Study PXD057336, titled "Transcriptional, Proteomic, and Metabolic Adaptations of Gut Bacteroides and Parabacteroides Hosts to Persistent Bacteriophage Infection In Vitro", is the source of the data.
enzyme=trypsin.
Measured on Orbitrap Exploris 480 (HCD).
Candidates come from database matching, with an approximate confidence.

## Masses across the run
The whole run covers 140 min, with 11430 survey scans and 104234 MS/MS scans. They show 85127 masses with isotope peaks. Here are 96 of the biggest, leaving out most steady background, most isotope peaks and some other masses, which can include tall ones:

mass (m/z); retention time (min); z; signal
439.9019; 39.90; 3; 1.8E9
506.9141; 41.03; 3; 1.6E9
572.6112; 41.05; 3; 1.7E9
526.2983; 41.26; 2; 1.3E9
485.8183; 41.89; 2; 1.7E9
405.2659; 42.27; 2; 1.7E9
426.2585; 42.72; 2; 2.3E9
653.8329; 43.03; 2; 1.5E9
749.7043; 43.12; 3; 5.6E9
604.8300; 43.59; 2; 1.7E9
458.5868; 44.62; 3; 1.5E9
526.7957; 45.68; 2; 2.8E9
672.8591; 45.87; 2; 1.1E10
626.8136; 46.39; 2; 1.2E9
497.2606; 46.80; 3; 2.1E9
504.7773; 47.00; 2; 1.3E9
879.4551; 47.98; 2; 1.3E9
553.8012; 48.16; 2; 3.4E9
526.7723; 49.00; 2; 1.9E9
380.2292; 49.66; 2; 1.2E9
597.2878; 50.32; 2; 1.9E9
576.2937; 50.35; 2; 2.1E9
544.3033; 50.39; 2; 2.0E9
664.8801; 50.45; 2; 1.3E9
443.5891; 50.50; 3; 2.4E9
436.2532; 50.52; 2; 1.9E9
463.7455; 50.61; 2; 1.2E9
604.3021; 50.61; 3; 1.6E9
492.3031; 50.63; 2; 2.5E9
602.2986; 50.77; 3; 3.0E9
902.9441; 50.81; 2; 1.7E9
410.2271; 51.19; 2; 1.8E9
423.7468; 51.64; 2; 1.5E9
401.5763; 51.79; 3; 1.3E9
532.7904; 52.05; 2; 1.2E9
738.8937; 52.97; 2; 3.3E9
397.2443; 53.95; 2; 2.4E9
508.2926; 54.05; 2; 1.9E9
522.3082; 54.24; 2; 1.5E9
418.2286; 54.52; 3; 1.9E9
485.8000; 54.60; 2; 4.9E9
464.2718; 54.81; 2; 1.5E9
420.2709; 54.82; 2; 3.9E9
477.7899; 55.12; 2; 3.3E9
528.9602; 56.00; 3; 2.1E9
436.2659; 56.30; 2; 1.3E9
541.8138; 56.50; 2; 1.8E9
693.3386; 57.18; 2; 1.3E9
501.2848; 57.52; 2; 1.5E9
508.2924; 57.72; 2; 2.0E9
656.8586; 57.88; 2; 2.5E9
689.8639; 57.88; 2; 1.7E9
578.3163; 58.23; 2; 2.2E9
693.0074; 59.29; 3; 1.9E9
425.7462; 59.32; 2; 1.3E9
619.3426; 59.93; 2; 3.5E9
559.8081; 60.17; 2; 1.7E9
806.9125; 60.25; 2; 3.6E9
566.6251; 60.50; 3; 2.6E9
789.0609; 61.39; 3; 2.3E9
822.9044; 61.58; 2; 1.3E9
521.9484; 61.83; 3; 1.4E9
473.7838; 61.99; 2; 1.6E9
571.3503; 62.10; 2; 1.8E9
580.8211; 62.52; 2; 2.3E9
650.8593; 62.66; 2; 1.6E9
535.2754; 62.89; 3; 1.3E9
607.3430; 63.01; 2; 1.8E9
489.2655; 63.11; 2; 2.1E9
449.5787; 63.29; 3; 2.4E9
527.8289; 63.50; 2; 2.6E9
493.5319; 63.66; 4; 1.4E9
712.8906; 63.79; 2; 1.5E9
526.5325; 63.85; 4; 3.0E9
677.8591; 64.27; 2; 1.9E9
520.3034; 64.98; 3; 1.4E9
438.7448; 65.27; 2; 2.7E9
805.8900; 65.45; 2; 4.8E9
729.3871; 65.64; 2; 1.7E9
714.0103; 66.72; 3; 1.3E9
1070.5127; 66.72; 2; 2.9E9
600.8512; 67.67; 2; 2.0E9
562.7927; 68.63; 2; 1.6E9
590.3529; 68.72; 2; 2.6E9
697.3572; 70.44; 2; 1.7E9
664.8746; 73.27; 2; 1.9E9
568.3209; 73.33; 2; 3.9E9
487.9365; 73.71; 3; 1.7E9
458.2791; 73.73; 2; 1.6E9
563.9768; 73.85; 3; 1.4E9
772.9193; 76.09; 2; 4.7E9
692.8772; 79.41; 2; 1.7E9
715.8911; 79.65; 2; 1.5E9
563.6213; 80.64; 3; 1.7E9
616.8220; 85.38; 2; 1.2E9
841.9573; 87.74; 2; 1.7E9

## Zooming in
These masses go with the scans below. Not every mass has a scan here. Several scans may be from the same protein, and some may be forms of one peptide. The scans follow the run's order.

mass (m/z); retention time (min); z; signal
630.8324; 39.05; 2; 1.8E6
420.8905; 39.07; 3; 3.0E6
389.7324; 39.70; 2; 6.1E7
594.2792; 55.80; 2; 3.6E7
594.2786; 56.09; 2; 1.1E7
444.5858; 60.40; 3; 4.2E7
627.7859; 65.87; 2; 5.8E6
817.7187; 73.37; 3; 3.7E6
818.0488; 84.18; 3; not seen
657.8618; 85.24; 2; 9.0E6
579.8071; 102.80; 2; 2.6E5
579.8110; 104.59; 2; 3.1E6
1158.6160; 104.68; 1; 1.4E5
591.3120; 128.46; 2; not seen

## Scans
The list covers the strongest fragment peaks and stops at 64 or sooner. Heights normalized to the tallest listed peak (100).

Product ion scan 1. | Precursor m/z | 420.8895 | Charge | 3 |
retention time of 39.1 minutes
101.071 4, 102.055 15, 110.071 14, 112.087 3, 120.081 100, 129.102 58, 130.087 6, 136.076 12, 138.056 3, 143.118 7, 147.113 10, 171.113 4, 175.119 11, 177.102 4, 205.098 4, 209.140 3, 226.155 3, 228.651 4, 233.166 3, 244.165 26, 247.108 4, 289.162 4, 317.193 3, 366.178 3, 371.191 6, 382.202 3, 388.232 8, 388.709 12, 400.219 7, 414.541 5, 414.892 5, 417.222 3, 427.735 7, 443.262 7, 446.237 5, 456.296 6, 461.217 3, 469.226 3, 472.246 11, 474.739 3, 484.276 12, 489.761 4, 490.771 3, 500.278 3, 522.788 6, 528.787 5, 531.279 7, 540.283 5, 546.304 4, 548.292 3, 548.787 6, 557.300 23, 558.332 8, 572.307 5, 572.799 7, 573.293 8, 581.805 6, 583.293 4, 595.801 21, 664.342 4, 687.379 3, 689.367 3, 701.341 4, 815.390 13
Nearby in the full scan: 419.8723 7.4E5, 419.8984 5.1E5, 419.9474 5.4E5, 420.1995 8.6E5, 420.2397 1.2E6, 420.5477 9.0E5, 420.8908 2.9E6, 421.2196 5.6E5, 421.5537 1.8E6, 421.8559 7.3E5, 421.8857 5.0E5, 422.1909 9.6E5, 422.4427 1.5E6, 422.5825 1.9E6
Best candidate: FGLKNEEAQPK
Posterior probability: 99%
Source protein: endo-1,4-beta-xylanase (xynA, A0A6N2WQA8, Bacteroides intestinalis)
Peak identities:
  101.071 Q immonium
  102.055 E immonium
  120.081 F immonium
  129.102 y1-H2O
  130.087 y1-NH3
  143.118 int. GL-CO
  147.113 y1
  171.113 int. GL
  177.102 a2
  205.098 b2
  226.155 y2-H2O
  244.165 y2
  414.892 precursor-H2O+++
  443.262 y4
  472.246 y8++
  528.787 y9++
  548.292 y10-H2O++
  548.787 y10-NH3++
  557.300 y10++
  572.307 y5
  689.367 b6
  701.341 y6
  815.390 y7

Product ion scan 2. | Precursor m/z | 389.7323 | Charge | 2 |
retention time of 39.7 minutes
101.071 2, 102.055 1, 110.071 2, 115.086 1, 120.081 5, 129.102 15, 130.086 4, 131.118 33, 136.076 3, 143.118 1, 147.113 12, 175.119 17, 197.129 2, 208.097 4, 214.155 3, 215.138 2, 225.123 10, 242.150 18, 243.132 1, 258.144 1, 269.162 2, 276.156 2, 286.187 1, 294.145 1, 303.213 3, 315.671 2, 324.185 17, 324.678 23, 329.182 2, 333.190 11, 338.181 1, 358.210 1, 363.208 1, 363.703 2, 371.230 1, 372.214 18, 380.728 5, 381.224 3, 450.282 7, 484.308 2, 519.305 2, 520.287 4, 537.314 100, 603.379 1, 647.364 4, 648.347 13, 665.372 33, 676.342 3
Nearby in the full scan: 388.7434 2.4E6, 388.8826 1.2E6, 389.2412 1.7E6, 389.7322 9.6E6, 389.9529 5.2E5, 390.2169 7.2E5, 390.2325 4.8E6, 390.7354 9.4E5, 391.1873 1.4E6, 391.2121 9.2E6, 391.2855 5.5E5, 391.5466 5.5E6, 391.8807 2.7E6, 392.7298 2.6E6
Best candidate: IAGSFRK
Posterior probability: 55%
Runners-up: AIGSFRK 15%; something else 30%
Peak identities (best match):
  120.081 F immonium
  129.102 y1-H2O
  130.086 y1-NH3
  147.113 y1
  214.155 a3
  242.150 b3
  269.162 y4++
  286.187 y2-NH3
  303.213 y2
  324.185 y6-H2O++
  324.678 y6-NH3++
  329.182 b4
  333.190 y6++
  380.728 precursor-H2O++
  450.282 y3
  519.305 y4-H2O
  520.287 y4-NH3
  537.314 y4
  647.364 y6-H2O
  648.347 y6-NH3
  665.372 y6

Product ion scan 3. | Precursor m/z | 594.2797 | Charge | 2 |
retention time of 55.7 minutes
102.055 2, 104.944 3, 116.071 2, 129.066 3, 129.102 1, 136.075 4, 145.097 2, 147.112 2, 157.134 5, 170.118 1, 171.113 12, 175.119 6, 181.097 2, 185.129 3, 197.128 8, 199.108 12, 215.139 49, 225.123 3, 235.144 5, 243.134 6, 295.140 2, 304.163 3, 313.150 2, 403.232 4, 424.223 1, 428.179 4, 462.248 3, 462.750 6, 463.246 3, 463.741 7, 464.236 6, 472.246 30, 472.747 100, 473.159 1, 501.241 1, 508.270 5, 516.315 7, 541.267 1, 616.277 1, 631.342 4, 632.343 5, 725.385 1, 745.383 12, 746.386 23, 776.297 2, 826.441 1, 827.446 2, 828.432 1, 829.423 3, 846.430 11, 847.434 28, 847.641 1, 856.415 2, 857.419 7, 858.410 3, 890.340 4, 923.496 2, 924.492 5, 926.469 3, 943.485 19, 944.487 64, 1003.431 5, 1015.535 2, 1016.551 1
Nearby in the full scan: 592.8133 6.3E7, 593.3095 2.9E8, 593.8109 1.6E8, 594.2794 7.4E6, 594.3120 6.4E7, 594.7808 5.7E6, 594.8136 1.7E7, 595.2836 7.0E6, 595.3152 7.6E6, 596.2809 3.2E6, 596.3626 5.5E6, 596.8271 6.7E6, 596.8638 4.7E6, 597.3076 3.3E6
Best candidate: AILNC(cam)DYYR
Posterior probability: 90%
Source protein: NusB/RsmB/TIM44 domain-containing protein (BILFYP9_04673, A0A6N2XF11, Bacteroides intestinalis)
Peak identities:
  136.075 Y immonium
  157.134 a2
  175.119 y1
  185.129 b2
  501.241 y3
  616.277 y4
  776.297 y5
  890.340 y6
  1003.431 y7
Apparently also in the isolation window: EIPTNDLVER [z=2] - b2 243.134, y2 304.163, y3 403.232, y4 516.315, y5 631.342, y6 745.383, y7 846.430, y8 943.485

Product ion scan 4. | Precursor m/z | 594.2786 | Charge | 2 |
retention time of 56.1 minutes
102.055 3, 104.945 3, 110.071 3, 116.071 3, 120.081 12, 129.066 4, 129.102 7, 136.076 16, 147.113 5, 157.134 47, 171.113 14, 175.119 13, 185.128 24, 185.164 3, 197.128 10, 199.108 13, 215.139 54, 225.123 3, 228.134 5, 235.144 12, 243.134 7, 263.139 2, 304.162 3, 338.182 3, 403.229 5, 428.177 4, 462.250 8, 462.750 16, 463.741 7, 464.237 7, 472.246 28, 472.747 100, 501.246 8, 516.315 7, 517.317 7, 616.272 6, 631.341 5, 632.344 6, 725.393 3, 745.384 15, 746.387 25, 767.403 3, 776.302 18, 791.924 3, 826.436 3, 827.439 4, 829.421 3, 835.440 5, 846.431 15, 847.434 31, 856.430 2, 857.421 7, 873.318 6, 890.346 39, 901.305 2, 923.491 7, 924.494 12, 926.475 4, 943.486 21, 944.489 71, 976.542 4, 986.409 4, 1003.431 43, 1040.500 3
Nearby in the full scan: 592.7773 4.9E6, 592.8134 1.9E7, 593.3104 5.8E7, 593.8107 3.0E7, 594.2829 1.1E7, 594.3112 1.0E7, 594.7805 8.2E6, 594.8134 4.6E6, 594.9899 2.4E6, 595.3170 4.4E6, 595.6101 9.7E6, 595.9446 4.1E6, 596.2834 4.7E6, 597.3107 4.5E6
Same precursor as scan 3 and at about the same time. Recurring here: that scan's b2, y1, y3, y4, y5, y6 and y7.
Best candidate: AILNC(cam)DYYR
Posterior probability: 99%
Source protein: NusB/RsmB/TIM44 domain-containing protein (BILFYP9_04673, A0A6N2XF11, Bacteroides intestinalis)
Peak identities:
  136.076 Y immonium
  157.134 a2
  175.119 y1
  185.128 b2
  338.182 y2
  501.246 y3
  616.272 y4
  776.302 y5
  873.318 y6-NH3
  890.346 y6
  986.409 y7-NH3
  1003.431 y7
Apparently also in the isolation window: EIPTNDLVER [z=2] - b2 243.134, y2 304.162, y3 403.229, y4 516.315, y5 631.341, y6 745.384, y7 846.431, y8 943.486

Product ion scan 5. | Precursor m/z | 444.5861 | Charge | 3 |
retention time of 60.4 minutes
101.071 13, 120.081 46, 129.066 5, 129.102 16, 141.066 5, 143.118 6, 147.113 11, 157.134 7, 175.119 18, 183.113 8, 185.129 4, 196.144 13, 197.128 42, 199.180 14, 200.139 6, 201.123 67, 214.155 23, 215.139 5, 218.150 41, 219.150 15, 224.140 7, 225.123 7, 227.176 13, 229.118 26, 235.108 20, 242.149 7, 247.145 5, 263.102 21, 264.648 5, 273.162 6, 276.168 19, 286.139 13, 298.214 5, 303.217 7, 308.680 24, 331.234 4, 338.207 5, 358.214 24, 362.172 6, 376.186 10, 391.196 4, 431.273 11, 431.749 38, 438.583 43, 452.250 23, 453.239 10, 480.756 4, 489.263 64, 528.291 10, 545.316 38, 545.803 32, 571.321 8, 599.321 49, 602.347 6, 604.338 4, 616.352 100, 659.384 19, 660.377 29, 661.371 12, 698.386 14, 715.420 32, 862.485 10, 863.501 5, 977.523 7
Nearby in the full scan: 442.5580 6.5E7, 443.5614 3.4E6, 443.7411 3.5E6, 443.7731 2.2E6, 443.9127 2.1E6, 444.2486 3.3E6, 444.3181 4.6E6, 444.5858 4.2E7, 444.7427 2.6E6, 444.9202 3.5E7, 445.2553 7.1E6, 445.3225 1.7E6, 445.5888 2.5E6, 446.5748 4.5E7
Best candidate: QLLDFVANQKR
Posterior probability: 99%
Source protein: NusB/RsmB/TIM44 domain-containing protein (BILFYP9_04673, A0A6N2XF11, Bacteroides intestinalis)
Peak identities:
  101.071 a1
  120.081 F immonium
  175.119 y1
  199.180 int. LL-CO
  201.123 int. LD-CO
  214.155 a2
  219.150 int. FV-CO
  224.140 b2-H2O
  225.123 b2-NH3
  227.176 int. LL
  229.118 int. LD
  235.108 int. DF-CO
  242.149 b2
  247.145 int. FV
  263.102 int. DF
  264.648 y4-NH3++
  273.162 y4++
  303.217 y2
  308.680 y5++
  338.207 b3-NH3
  358.214 y6++
  362.172 int. DFV
  376.186 int. LDF
  431.273 y3
  431.749 y7++
  438.583 precursor-H2O+++
  452.250 b4-H2O
  453.239 b4-NH3
  489.263 y8++
  528.291 y4-NH3
  545.316 y4
  545.803 y9++
  599.321 b5-H2O
  602.347 y10++
  616.352 y5
  698.386 b6-H2O
  715.420 y6
  862.485 y7
  977.523 y8

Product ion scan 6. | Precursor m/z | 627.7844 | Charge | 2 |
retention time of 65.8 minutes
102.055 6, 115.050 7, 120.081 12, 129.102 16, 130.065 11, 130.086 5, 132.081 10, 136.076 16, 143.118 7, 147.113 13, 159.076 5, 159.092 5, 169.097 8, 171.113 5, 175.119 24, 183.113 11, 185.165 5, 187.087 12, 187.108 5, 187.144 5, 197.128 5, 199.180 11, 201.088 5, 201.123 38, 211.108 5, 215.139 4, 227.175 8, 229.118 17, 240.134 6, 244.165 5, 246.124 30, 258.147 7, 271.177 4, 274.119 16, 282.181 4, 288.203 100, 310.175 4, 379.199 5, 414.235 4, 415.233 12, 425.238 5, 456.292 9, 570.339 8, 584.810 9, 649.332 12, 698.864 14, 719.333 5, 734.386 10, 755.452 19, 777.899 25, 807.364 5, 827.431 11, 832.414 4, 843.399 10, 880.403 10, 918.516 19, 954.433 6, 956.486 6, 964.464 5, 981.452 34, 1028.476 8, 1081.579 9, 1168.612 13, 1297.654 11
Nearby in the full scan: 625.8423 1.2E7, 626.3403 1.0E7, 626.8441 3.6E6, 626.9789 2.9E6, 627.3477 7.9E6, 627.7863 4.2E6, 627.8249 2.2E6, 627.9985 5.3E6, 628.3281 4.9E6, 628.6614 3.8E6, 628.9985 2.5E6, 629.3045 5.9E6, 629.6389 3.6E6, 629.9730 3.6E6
Best candidate: SWTNDEDFIK
Posterior probability: 90%
Source protein: NusB/RsmB/TIM44 domain-containing protein (BILFYP9_04673, A0A6N2XF11, Bacteroides intestinalis)
Peak identities:
  102.055 E immonium
  120.081 F immonium
  129.102 y1-H2O
  130.086 y1-NH3
  147.113 y1
  159.092 W immonium
  246.124 a2
  274.119 b2
  880.403 y7
  981.452 y8
Apparently also in the isolation window: EVVSAVESYYGKNPIAR [z=3] - y1 175.119, b2 229.118, y4 456.292, y5 570.339, y7 755.452, y8 918.516, b9 964.464, y9 1081.579, y10 1168.612, y11 1297.654

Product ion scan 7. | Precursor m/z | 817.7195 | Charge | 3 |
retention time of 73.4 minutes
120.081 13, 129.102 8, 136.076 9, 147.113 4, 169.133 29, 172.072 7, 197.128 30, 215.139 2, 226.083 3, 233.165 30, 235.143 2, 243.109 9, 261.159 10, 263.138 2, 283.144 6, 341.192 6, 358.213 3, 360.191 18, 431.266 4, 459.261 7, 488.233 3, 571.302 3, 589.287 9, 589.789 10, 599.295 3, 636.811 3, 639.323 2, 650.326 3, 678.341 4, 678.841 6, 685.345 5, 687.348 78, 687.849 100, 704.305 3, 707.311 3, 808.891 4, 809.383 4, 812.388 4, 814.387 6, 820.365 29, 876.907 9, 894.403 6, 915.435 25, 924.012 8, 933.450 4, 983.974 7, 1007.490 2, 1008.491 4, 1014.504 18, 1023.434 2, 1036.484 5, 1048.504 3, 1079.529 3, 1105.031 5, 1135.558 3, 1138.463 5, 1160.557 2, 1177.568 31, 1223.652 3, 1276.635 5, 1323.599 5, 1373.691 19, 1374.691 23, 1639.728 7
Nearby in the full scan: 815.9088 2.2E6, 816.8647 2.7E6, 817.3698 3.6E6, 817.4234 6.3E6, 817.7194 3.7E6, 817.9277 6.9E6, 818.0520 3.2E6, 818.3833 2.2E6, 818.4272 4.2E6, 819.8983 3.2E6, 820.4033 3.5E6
Best candidate: NGANQTLLPEFKDEEDQEFAR
Posterior probability: 99%
Source protein: NusB/RsmB/TIM44 domain-containing protein (BILFYP9_04673, A0A6N2XF11, Bacteroides intestinalis)
Peak identities:
  120.081 F immonium
  172.072 b2
  226.083 b3-NH3
  243.109 b3
  650.326 y5
  707.311 y11++
  820.365 y13++
  876.907 y14++
  894.403 y7
  933.450 y15++
  983.974 y16++
  1023.434 y8
  1105.031 y18++
  1138.463 y9
  1639.728 y13
Apparently also in the isolation window: FIPVYVTENMVGHK [z=2] - y1 147.113, b2 261.159, y3 341.192, b3 358.213, y5 571.302, y6 685.345, y7 814.387, y8 915.435, y9 1014.504, y10 1177.568, y11 1276.635, y12 1373.691

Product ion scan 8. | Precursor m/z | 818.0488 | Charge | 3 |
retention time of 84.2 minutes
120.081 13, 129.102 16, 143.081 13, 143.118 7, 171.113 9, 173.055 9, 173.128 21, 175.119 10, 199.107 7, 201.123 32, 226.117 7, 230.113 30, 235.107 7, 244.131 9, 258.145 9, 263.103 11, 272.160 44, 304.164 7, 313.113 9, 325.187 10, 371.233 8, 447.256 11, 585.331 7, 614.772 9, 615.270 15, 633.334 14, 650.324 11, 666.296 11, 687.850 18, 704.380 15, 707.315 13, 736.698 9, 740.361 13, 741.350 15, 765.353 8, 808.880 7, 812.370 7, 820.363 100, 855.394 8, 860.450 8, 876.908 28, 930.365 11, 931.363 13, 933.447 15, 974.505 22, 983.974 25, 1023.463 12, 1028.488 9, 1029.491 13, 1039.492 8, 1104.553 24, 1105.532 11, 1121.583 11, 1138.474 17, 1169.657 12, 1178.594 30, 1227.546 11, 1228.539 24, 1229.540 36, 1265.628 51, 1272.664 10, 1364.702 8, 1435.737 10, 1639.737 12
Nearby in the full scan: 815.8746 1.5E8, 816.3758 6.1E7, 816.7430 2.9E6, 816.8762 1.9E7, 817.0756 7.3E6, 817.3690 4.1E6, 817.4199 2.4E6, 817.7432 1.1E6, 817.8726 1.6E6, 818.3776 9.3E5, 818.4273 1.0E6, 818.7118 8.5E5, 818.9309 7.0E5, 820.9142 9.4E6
Relative to scan 7, this peptide measures about 0.99 Da heavier. Recurring here: that scan's y5, y9, y11++, y13, y13++, y14++, y15++ and y16++. Moved by the same mass: scan 7's b2 to 173.055.
Best candidate: N(deam)GANQTLLPEFKDEEDQEFAR
Posterior probability: 90%
Runners-up: NGAN(deam)QTLLPEFKDEEDQEFAR 5%
Source protein: NusB/RsmB/TIM44 domain-containing protein (BILFYP9_04673, A0A6N2XF11, Bacteroides intestinalis)
Peak identities (best match):
  120.081 F immonium
  173.055 b2
  175.119 y1
  650.324 y5
  707.315 y11++
  765.353 y6
  812.370 precursor-NH3+++
  820.363 y13++
  876.908 y14++
  933.447 y15++
  983.974 y16++
  1039.492 b10
  1138.474 y9
  1639.737 y13

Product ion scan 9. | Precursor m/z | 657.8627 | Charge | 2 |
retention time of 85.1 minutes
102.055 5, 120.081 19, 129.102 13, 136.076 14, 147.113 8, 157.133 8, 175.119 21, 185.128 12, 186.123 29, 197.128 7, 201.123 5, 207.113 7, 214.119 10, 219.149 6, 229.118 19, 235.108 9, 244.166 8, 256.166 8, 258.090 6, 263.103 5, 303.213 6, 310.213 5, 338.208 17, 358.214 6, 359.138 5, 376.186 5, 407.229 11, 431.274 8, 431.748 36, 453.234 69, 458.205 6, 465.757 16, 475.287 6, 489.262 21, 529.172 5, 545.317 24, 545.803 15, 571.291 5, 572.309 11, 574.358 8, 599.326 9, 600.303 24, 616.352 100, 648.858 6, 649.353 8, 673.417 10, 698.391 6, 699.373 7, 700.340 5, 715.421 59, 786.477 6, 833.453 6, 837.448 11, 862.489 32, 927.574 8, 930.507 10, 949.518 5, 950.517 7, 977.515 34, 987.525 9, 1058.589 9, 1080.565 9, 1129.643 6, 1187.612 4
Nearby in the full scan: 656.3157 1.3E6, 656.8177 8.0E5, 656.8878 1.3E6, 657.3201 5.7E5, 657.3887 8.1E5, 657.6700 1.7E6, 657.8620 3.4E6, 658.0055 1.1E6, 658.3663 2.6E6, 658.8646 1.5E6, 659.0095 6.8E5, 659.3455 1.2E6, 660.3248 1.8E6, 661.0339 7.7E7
Compared with scan 5, the neutral mass is about 17.03 Da lighter. Recurring here: that scan's y5, y6, y6++, y7, y7++, y8, y8++ and y9++.
Best candidate: (pyro)-QLLDFVANQKR
Posterior probability: 99%
Source protein: NusB/RsmB/TIM44 domain-containing protein (BILFYP9_04673, A0A6N2XF11, Bacteroides intestinalis)
Peak identities:
  120.081 F immonium
  175.119 y1
  197.128 a2
  201.123 int. LD-CO
  207.113 b2-H2O
  229.118 int. LD
  235.108 int. DF-CO
  263.103 int. DF
  303.213 y2
  310.213 a3
  338.208 b3
  358.214 y6++
  376.186 int. LDF
  431.274 y3
  431.748 y7++
  453.234 b4
  489.262 y8++
  545.317 y4
  545.803 y9++
  572.309 a5
  599.326 y5-NH3
  600.303 b5
  616.352 y5
  648.858 precursor-H2O++
  649.353 precursor-NH3++
  698.391 y6-NH3
  699.373 b6
  715.421 y6
  862.489 y7
  977.515 y8
Apparently also in the isolation window: NVPC(cam)TVIEAGPC(cam)VVTQVK [z=3] - y1 147.113, b2 214.119, y4 475.287, y5 574.358, y7 833.453, y8 930.507, y9 987.525, y11 1187.612

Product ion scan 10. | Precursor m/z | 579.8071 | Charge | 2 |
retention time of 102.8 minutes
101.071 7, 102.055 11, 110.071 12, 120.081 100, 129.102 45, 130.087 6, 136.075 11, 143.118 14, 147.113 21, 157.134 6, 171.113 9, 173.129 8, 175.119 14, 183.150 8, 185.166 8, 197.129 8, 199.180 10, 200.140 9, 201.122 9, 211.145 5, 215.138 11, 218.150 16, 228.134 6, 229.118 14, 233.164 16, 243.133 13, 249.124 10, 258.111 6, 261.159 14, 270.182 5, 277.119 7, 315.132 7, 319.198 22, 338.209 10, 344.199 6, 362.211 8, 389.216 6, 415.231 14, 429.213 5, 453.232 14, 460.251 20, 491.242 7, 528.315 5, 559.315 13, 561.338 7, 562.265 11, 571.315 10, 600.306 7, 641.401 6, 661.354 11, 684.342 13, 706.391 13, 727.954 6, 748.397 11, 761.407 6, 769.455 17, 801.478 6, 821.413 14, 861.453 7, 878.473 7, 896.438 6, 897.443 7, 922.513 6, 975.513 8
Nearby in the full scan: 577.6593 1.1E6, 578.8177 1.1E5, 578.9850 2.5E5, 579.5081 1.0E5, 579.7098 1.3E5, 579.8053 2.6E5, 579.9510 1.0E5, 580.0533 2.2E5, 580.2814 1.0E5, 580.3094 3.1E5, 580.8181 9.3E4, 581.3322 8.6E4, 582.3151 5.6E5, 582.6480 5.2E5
Compared with scan 9, the neutral mass is about 156.11 Da lighter. Shared peaks include that scan's b3, b4 and b5. Shifted by that mass: that scan's y5 to 460.251 (y4 here), y6 to 559.315 (y5 here), y7 to 706.391 (y6 here), y8 to 821.413 (y7 here).
Best candidate: (pyro)-QLLDFVANQK
Posterior probability: 90%
Source protein: NusB/RsmB/TIM44 domain-containing protein (BILFYP9_04673, A0A6N2XF11, Bacteroides intestinalis)
Peak identities:
  101.071 Q immonium
  120.081 F immonium
  129.102 y1-H2O
  130.087 y1-NH3
  147.113 y1
  197.129 a2
  338.209 b3
  389.216 y3
  453.232 b4
  460.251 y4
  559.315 y5
  600.306 b5
  706.391 y6
  821.413 y7

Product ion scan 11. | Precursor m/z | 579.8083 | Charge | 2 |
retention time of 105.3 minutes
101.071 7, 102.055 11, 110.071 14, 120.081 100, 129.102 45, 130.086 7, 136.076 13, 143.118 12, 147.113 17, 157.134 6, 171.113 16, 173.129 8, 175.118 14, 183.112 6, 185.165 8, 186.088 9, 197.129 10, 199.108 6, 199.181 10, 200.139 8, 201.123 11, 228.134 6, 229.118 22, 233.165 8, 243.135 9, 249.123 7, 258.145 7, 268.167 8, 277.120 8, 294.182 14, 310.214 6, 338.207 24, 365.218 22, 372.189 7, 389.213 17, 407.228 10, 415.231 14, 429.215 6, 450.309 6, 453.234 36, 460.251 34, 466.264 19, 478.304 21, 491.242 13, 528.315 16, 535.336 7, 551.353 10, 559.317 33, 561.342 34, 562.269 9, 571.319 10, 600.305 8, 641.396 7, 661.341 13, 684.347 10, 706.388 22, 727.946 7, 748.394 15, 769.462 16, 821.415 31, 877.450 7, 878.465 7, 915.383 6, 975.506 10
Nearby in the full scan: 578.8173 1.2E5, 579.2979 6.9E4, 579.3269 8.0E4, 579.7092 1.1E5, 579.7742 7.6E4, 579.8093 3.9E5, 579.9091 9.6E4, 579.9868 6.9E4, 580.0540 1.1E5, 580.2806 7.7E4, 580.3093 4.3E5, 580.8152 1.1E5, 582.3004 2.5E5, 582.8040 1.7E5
Same precursor as scan 10, but 3 min later. Recurring here: scan 10's b4, b5, y1, y3, y4, y5, y6 and y7.
Best candidate: (pyro)-QLLDFVANQK
Posterior probability: 90%
Source protein: NusB/RsmB/TIM44 domain-containing protein (BILFYP9_04673, A0A6N2XF11, Bacteroides intestinalis)
Peak identities:
  101.071 Q immonium
  120.081 F immonium
  129.102 y1-H2O
  130.086 y1-NH3
  147.113 y1
  197.129 a2
  258.145 y2-NH3
  310.214 a3
  338.207 b3
  372.189 y3-NH3
  389.213 y3
  453.234 b4
  460.251 y4
  559.317 y5
  600.305 b5
  706.388 y6
  821.415 y7

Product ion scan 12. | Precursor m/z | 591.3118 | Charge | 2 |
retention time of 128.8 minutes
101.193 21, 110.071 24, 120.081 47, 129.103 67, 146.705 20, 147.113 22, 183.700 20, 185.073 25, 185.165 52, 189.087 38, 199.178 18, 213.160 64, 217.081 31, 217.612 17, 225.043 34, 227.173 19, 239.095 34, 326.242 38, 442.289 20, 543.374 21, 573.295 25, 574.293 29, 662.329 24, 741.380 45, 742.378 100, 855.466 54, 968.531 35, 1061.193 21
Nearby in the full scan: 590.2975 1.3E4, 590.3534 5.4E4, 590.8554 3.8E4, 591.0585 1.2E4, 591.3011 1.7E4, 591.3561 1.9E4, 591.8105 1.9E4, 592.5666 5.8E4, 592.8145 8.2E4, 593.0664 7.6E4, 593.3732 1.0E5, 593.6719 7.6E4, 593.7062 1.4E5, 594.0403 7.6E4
Best candidate: unidentified

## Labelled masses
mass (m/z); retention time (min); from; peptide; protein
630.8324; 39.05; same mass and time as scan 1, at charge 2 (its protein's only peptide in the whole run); FGLKNEEAQPK; xynA (rests on one peptide)
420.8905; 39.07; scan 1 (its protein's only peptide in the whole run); FGLKNEEAQPK; xynA (rests on one peptide)
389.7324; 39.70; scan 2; IAGSFRK (uncertain); -
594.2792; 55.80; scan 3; AILNC(cam)DYYR; NusB/RsmB/TIM44 domain-containing protein (A0A6N2XF11)
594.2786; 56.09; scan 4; AILNC(cam)DYYR; NusB/RsmB/TIM44 domain-containing protein (A0A6N2XF11)
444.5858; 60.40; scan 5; QLLDFVANQKR; NusB/RsmB/TIM44 domain-containing protein (A0A6N2XF11)
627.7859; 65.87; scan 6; SWTNDEDFIK; NusB/RsmB/TIM44 domain-containing protein (A0A6N2XF11)
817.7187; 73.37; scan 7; NGANQTLLPEFKDEEDQEFAR; NusB/RsmB/TIM44 domain-containing protein (A0A6N2XF11)
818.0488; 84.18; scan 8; N(deam)GANQTLLPEFKDEEDQEFAR (site uncertain); NusB/RsmB/TIM44 domain-containing protein (A0A6N2XF11)
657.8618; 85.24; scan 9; (pyro)-QLLDFVANQKR; NusB/RsmB/TIM44 domain-containing protein (A0A6N2XF11)
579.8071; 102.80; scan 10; (pyro)-QLLDFVANQK; NusB/RsmB/TIM44 domain-containing protein (A0A6N2XF11)
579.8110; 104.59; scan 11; (pyro)-QLLDFVANQK; NusB/RsmB/TIM44 domain-containing protein (A0A6N2XF11)
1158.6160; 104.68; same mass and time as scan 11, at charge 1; (pyro)-QLLDFVANQK; NusB/RsmB/TIM44 domain-containing protein (A0A6N2XF11)
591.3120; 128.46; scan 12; no label; -

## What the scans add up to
- Scans 3, 4, 5, 6, 7, 8, 9, 10 and 11: 5 peptides of NusB/RsmB/TIM44 domain-containing protein (BILFYP9_04673, A0A6N2XF11, Bacteroides intestinalis). These scans cover residues 118-138, 215-235 and 241-249 of its 330 residues.